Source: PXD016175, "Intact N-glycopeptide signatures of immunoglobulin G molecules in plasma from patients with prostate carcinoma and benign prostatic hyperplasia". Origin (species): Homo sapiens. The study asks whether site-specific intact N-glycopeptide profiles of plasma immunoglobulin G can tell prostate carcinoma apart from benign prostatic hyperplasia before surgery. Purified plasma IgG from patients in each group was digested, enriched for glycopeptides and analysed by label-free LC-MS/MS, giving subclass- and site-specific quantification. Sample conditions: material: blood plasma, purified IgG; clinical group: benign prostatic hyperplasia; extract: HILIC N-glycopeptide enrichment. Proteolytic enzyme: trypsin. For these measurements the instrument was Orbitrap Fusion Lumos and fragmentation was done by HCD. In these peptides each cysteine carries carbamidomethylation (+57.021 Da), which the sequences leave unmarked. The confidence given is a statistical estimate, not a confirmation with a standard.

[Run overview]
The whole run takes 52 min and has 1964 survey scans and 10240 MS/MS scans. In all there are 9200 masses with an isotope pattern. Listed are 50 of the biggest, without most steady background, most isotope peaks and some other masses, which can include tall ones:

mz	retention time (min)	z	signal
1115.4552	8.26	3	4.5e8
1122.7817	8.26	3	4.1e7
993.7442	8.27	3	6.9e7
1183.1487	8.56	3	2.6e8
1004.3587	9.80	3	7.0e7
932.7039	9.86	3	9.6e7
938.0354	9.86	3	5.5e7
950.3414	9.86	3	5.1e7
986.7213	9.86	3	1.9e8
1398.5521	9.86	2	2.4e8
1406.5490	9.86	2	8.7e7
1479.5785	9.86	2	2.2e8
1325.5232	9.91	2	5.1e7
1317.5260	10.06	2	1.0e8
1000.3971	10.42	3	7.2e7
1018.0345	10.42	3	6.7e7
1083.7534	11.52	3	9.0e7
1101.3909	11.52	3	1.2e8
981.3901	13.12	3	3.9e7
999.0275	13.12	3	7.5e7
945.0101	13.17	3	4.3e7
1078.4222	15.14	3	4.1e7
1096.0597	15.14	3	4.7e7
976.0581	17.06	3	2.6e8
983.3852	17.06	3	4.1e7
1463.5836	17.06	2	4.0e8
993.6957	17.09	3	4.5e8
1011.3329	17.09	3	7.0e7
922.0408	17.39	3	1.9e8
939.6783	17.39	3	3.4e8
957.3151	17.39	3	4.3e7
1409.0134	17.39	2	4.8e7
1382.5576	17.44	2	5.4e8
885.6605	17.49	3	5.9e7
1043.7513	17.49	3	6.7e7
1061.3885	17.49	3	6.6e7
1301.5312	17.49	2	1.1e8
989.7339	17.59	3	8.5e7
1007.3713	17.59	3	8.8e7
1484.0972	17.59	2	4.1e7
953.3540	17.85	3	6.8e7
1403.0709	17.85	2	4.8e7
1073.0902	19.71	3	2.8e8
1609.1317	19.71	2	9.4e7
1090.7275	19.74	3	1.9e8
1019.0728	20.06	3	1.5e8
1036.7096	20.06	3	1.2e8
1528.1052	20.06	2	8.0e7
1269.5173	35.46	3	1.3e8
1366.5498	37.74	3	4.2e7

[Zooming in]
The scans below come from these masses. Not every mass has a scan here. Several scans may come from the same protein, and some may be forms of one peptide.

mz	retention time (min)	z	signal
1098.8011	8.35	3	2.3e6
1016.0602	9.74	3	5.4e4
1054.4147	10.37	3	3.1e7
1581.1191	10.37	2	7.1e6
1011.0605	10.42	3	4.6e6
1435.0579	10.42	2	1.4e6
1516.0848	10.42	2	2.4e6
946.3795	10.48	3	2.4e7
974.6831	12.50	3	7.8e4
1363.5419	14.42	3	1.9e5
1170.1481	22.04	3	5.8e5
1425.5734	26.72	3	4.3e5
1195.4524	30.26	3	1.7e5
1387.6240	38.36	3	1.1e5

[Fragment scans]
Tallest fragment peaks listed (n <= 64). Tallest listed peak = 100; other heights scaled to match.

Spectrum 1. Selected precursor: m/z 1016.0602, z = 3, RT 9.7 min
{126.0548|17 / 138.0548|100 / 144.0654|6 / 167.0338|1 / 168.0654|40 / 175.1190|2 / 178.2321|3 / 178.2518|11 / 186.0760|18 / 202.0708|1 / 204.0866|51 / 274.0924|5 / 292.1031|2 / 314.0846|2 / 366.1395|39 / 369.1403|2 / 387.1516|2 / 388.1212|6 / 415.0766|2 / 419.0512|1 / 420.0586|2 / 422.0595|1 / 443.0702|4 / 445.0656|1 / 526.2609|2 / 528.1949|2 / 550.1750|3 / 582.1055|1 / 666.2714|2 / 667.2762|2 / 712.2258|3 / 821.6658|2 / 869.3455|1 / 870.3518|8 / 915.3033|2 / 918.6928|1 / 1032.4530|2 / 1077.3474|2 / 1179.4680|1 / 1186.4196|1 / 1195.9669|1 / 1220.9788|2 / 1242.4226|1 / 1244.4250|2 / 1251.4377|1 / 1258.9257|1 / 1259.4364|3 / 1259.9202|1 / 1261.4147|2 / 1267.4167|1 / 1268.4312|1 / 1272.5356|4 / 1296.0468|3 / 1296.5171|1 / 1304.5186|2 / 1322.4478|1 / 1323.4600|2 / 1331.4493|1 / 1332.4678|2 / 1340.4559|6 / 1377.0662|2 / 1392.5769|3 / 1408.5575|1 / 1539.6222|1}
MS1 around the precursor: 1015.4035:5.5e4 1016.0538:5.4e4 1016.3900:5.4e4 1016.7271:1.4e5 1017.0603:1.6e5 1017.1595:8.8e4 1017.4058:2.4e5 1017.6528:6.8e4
Assignments: nothing assigned
Suggested sequence: not identified

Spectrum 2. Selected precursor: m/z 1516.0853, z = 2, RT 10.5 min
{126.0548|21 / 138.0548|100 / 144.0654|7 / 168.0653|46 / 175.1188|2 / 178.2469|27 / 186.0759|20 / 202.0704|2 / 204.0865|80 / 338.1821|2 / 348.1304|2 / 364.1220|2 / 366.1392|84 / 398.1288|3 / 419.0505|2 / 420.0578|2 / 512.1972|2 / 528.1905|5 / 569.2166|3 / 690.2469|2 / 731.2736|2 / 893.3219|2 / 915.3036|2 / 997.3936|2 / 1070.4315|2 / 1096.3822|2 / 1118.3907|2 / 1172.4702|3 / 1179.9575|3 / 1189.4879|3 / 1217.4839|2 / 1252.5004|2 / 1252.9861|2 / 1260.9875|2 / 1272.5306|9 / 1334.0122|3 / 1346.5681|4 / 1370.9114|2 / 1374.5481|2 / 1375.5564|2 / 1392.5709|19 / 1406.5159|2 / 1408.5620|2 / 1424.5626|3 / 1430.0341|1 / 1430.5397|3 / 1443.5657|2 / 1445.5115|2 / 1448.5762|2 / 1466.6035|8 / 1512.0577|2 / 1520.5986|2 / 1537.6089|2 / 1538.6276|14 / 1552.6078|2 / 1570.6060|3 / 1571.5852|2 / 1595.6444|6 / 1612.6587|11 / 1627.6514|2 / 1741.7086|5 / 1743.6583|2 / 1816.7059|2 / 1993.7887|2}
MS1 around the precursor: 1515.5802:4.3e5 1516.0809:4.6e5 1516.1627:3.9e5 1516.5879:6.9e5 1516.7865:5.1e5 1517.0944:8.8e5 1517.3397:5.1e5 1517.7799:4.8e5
Assignments: 138.0548 -> oxonium HexNAc fragment; 144.0654 -> oxonium HexNAc fragment; 168.0653 -> oxonium HexNAc-2H2O; 175.1188 -> y1; 186.0759 -> oxonium HexNAc-H2O; 204.0865 -> oxonium HexNAc; 338.1821 -> y2; 366.1392 -> oxonium HexHexNAc; 512.1972 -> oxonium HexHexNAcFuc; 528.1905 -> oxonium Hex2HexNAc; 997.3936 -> b8-18; 1392.5709 -> Y1; 1538.6276 -> Y1+Fuc; 1595.6444 -> Y2; 1741.7086 -> Y2+Fuc
Suggested sequence: EEQYNSTYR, glycosylated (about 1841 Da of glycan, composition uncertain), taking the precursor as the M+1 isotope peak
How sure: 90%

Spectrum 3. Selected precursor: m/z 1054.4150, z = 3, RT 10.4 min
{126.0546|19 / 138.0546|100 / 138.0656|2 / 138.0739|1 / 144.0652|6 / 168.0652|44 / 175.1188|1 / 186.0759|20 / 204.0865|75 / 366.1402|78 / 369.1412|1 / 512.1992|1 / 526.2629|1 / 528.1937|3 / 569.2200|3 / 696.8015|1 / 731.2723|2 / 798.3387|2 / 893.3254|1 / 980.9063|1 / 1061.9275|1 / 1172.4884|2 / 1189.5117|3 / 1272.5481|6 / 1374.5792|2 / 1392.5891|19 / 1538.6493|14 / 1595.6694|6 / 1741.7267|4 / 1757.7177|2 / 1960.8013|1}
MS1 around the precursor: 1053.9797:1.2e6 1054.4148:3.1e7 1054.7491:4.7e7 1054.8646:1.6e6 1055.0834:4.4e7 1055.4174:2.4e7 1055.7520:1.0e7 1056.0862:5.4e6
Assignments: 138.0546 -> oxonium HexNAc fragment; 144.0652 -> oxonium HexNAc fragment; 168.0652 -> oxonium HexNAc-2H2O; 175.1188 -> y1; 186.0759 -> oxonium HexNAc-H2O; 204.0865 -> oxonium HexNAc; 366.1402 -> oxonium HexHexNAc; 369.1412 -> b3-18; 512.1992 -> oxonium HexHexNAcFuc; 526.2629 -> y4; 528.1937 -> oxonium Hex2HexNAc; 696.8015 -> Y1^2+; 798.3387 -> Y2^2+; 1189.5117 -> Y0; 1392.5891 -> Y1; 1538.6493 -> Y1+Fuc; 1595.6694 -> Y2; 1741.7267 -> Y2+Fuc; 1757.7177 -> Y3
Suggested sequence: EEQYN(+1971.72)STYR
How sure: 90%

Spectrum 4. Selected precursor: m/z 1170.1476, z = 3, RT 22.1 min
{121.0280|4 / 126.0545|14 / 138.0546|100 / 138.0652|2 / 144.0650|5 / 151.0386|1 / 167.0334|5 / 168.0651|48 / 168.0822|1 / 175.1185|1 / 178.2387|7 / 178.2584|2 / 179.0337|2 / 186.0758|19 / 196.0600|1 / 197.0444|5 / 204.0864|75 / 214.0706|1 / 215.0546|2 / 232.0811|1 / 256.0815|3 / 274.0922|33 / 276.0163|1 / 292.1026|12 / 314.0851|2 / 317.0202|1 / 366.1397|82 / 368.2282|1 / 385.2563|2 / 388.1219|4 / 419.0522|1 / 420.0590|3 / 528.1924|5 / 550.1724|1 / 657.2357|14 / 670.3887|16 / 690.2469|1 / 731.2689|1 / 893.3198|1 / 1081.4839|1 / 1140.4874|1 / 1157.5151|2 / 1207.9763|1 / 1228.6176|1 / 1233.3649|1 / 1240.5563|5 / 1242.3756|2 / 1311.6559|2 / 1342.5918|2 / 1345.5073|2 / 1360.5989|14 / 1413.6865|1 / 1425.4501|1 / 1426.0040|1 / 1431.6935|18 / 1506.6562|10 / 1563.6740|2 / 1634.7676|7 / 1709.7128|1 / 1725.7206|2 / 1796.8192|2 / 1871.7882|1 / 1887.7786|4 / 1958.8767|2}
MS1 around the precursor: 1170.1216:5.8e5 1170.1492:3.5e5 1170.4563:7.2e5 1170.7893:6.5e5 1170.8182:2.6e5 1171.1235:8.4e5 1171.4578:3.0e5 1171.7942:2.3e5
Assignments: 138.0546 -> oxonium HexNAc fragment; 144.0650 -> oxonium HexNAc fragment; 168.0651 -> oxonium HexNAc-2H2O; 175.1185 -> y1; 186.0758 -> oxonium HexNAc-H2O; 204.0864 -> oxonium HexNAc; 274.0922 -> oxonium NeuAc-H2O; 292.1026 -> oxonium NeuAc; 366.1397 -> oxonium HexHexNAc; 368.2282 -> y3-17; 385.2563 -> y3; 528.1924 -> oxonium Hex2HexNAc; 657.2357 -> oxonium HexHexNAcNeuAc; 670.3887 -> y6; 1228.6176 -> Y0; 1431.6935 -> Y1; 1634.7676 -> Y2; 1796.8192 -> Y3; 1958.8767 -> Y4
Suggested sequence: EN(+2278.81)ISDPTSPLR as its M+1 isotope
How sure: 90%

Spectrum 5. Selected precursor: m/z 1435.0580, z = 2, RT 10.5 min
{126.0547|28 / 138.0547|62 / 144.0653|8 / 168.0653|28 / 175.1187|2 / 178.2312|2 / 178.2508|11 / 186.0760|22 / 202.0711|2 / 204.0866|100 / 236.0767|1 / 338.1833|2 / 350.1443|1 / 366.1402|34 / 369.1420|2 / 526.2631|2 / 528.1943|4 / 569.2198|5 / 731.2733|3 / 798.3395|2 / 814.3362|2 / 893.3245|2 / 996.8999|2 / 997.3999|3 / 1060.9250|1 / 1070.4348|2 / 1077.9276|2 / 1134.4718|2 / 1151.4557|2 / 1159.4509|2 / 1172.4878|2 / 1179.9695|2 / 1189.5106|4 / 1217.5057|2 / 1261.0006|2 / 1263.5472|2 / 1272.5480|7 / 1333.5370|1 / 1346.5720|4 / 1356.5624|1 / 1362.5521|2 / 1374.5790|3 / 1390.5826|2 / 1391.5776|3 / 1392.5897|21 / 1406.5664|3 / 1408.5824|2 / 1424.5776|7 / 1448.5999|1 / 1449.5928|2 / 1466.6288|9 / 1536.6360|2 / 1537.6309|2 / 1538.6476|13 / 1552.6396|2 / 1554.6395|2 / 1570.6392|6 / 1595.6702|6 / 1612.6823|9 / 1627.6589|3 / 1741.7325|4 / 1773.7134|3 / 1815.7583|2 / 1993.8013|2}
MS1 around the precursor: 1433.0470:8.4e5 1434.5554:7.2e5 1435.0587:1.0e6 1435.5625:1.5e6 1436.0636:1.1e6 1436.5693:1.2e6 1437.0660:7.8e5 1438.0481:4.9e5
Assignments: 138.0547 -> oxonium HexNAc fragment; 144.0653 -> oxonium HexNAc fragment; 168.0653 -> oxonium HexNAc-2H2O; 175.1187 -> y1; 186.0760 -> oxonium HexNAc-H2O; 204.0866 -> oxonium HexNAc; 338.1833 -> y2; 366.1402 -> oxonium HexHexNAc; 369.1420 -> b3-18; 526.2631 -> y4; 528.1943 -> oxonium Hex2HexNAc; 798.3395 -> Y2^2+; 997.3999 -> b8-18; 1189.5106 -> Y0; 1392.5897 -> Y1; 1538.6476 -> Y1+Fuc; 1595.6702 -> Y2; 1741.7325 -> Y2+Fuc
Suggested sequence: EEQYNSTYR with an N-glycan of about 1679 Da, composition not settled, taking the precursor as the M+1 isotope peak
How sure: 90%

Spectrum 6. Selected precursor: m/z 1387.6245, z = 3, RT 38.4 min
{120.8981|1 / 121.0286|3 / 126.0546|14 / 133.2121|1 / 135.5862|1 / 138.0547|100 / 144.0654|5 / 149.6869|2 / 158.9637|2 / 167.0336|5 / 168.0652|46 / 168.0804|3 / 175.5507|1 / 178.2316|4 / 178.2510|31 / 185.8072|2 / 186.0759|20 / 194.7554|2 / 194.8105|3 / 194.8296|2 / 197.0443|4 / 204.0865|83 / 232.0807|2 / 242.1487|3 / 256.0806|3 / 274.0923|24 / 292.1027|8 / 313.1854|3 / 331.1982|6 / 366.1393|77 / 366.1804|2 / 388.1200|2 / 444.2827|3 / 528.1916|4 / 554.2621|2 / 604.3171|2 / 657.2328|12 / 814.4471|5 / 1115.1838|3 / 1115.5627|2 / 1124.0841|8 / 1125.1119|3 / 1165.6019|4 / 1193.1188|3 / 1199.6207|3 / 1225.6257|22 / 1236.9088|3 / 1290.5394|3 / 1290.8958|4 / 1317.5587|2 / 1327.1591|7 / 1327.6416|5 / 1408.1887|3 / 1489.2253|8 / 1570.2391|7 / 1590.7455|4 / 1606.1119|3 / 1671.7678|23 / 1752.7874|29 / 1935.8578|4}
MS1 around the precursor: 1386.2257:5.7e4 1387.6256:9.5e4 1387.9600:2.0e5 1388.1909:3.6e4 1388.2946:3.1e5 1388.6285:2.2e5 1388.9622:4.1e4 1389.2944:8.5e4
Assignments: 138.0547 -> oxonium HexNAc fragment; 144.0654 -> oxonium HexNAc fragment; 168.0652 -> oxonium HexNAc-2H2O; 186.0759 -> oxonium HexNAc-H2O; 204.0865 -> oxonium HexNAc; 242.1487 -> b2; 274.0923 -> oxonium NeuAc-H2O; 292.1027 -> oxonium NeuAc; 313.1854 -> b3; 331.1982 -> y3; 366.1393 -> oxonium HexHexNAc; 444.2827 -> y4; 528.1916 -> oxonium Hex2HexNAc; 604.3171 -> y5; 657.2328 -> oxonium HexHexNAcNeuAc; 814.4471 -> y7; 1124.0841 -> Y0^2+; 1225.6257 -> Y1^2+; 1327.1591 -> Y2^2+; 1408.1887 -> Y3^2+; 1489.2253 -> Y4^2+; 1570.2391 -> Y5^2+
Suggested sequence: LQAPLN(+1913.68)YTEFQKPICLPSK
How sure: 90%

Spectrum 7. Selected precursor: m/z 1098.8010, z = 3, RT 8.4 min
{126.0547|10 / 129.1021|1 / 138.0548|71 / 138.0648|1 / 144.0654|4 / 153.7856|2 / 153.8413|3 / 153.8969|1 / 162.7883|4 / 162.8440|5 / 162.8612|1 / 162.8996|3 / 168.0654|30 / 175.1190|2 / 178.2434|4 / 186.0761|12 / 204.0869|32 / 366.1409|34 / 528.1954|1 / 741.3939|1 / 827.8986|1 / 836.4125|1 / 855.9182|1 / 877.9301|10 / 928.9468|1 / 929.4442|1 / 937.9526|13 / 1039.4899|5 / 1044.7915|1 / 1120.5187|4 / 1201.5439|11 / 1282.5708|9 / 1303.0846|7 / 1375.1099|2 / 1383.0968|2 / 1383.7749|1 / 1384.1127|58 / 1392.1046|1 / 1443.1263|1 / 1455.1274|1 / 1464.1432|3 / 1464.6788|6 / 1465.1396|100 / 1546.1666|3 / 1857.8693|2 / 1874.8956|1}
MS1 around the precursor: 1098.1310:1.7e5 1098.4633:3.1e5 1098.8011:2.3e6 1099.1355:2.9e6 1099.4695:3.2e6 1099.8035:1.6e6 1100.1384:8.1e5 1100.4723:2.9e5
Assignments: nothing assigned
Suggested sequence: no peptide assigned

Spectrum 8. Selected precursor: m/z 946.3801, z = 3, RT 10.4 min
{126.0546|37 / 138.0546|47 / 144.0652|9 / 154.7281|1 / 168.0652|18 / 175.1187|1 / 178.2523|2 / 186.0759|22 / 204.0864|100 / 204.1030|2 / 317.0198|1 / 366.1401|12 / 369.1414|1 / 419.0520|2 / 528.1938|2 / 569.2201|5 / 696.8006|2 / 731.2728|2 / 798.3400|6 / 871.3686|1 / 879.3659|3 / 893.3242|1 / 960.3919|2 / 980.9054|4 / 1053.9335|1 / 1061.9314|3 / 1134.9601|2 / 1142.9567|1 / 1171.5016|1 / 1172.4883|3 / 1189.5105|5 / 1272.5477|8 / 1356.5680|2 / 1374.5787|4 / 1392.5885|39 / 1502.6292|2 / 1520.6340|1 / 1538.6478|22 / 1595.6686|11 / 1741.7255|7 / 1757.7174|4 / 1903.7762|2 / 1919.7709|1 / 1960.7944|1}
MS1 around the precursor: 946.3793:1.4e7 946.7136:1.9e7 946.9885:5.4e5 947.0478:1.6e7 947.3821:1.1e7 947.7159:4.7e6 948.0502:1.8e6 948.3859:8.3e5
Assignments: nothing assigned
Suggested sequence: no confident match

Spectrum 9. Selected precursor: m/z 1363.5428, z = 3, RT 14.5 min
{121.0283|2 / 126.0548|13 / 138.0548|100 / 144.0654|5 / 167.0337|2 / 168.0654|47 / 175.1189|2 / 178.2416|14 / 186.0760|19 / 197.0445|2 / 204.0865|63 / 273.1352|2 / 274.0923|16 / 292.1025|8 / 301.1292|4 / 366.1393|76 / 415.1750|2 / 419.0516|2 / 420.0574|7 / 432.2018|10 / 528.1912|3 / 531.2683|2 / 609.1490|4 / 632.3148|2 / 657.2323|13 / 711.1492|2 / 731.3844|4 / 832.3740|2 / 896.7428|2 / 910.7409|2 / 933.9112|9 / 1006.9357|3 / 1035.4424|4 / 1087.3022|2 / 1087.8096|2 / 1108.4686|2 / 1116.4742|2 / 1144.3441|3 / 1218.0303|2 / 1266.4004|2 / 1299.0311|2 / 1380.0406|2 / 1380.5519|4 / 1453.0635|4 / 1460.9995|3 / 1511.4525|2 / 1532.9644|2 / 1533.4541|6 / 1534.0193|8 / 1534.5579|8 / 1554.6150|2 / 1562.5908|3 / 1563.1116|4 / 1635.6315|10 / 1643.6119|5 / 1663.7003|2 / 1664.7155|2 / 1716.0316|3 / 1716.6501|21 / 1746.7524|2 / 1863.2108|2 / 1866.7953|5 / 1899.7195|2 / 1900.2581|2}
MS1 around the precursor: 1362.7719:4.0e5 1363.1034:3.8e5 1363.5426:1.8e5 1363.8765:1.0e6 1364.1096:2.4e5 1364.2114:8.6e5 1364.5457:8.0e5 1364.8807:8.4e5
Assignments: 138.0548 -> oxonium HexNAc fragment; 144.0654 -> oxonium HexNAc fragment; 168.0654 -> oxonium HexNAc-2H2O; 175.1189 -> y1; 186.0760 -> oxonium HexNAc-H2O; 204.0865 -> oxonium HexNAc; 273.1352 -> a2; 274.0923 -> oxonium NeuAc-H2O; 292.1025 -> oxonium NeuAc; 301.1292 -> b2; 366.1393 -> oxonium HexHexNAc; 415.1750 -> y3-17; 432.2018 -> y3; 528.1912 -> oxonium Hex2HexNAc; 531.2683 -> y4; 632.3148 -> y5; 657.2323 -> oxonium HexHexNAcNeuAc; 731.3844 -> y6; 832.3740 -> Y0^2+; 933.9112 -> Y1^2+; 1006.9357 -> Y1+Fuc^2+
Suggested sequence: HYTN(+2424.87)SSQDVTVPCR
How sure: 90%

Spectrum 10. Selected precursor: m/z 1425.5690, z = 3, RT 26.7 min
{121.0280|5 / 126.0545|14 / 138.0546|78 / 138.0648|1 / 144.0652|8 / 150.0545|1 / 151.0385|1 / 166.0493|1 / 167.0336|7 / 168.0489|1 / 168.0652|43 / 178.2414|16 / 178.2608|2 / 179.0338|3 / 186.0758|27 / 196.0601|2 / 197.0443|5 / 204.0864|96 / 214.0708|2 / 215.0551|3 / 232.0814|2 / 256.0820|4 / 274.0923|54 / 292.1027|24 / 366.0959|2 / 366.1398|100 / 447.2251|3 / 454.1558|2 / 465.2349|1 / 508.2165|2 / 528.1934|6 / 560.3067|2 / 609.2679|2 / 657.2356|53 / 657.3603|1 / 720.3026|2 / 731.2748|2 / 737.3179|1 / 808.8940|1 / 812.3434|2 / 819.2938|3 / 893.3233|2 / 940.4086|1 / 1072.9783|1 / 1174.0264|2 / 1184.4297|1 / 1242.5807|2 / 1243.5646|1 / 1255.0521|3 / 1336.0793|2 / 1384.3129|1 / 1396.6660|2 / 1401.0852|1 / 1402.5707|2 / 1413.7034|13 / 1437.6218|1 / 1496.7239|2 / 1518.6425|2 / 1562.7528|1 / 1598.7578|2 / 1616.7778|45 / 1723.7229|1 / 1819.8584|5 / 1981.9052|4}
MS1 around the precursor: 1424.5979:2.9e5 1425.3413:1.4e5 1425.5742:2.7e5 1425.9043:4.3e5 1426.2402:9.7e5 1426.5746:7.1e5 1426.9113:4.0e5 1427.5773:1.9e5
Assignments: 138.0546 -> oxonium HexNAc fragment; 144.0652 -> oxonium HexNAc fragment; 168.0652 -> oxonium HexNAc-2H2O; 186.0758 -> oxonium HexNAc-H2O; 204.0864 -> oxonium HexNAc; 274.0923 -> oxonium NeuAc-H2O; 292.1027 -> oxonium NeuAc; 366.1398 -> oxonium HexHexNAc; 447.2251 -> b4-18; 465.2349 -> b4; 508.2165 -> y4; 528.1934 -> oxonium Hex2HexNAc; 560.3067 -> b5-18; 609.2679 -> y5; 657.2356 -> oxonium HexHexNAcNeuAc; 720.3026 -> y6-17; 737.3179 -> y6; 808.8940 -> Y1^2+; 1413.7034 -> Y0; 1616.7778 -> Y1; 1819.8584 -> Y2; 1981.9052 -> Y3
Suggested sequence: ITYSIVQTN(+2861.00)CSK
How sure: 90%

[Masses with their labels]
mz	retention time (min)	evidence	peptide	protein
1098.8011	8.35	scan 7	unknown	-
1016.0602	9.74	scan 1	unknown	-
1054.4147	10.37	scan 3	EEQYN(+1971.72)STYR	Immunoglobulin gamma-1 heavy chain (P0DOX5) (or a close relative)
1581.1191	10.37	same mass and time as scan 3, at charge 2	EEQYN(+1971.72)STYR	Immunoglobulin gamma-1 heavy chain (P0DOX5) (or a close relative)
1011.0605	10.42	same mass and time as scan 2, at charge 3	EEQYNSTYR carrying about 1841 Da of N-glycan of unsettled composition, taking the precursor as the M+1 isotope peak	Immunoglobulin gamma-1 heavy chain (P0DOX5) (or a close relative)
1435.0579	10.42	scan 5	EEQYNSTYR carrying about 1679 Da of N-glycan of unsettled composition, taking the precursor as the M+1 isotope peak	Immunoglobulin gamma-1 heavy chain (P0DOX5) (or a close relative)
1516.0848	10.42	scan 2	EEQYNSTYR, glycosylated (about 1841 Da of glycan, composition uncertain), taking the precursor as the M+1 isotope peak	Immunoglobulin gamma-1 heavy chain (P0DOX5) (or a close relative)
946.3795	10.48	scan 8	unknown	-
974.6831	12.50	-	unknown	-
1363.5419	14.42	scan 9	HYTN(+2424.87)SSQDVTVPCR	Immunoglobulin alpha-2 heavy chain (P0DOX2) (or a close relative)
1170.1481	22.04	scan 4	EN(+2278.81)ISDPTSPLR as its M+1 isotope	JCHAIN
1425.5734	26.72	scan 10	ITYSIVQTN(+2861.00)CSK	KNG1
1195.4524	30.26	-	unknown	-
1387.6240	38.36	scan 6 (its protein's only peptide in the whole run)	LQAPLN(+1913.68)YTEFQKPICLPSK	KLKB1 (rests on one peptide)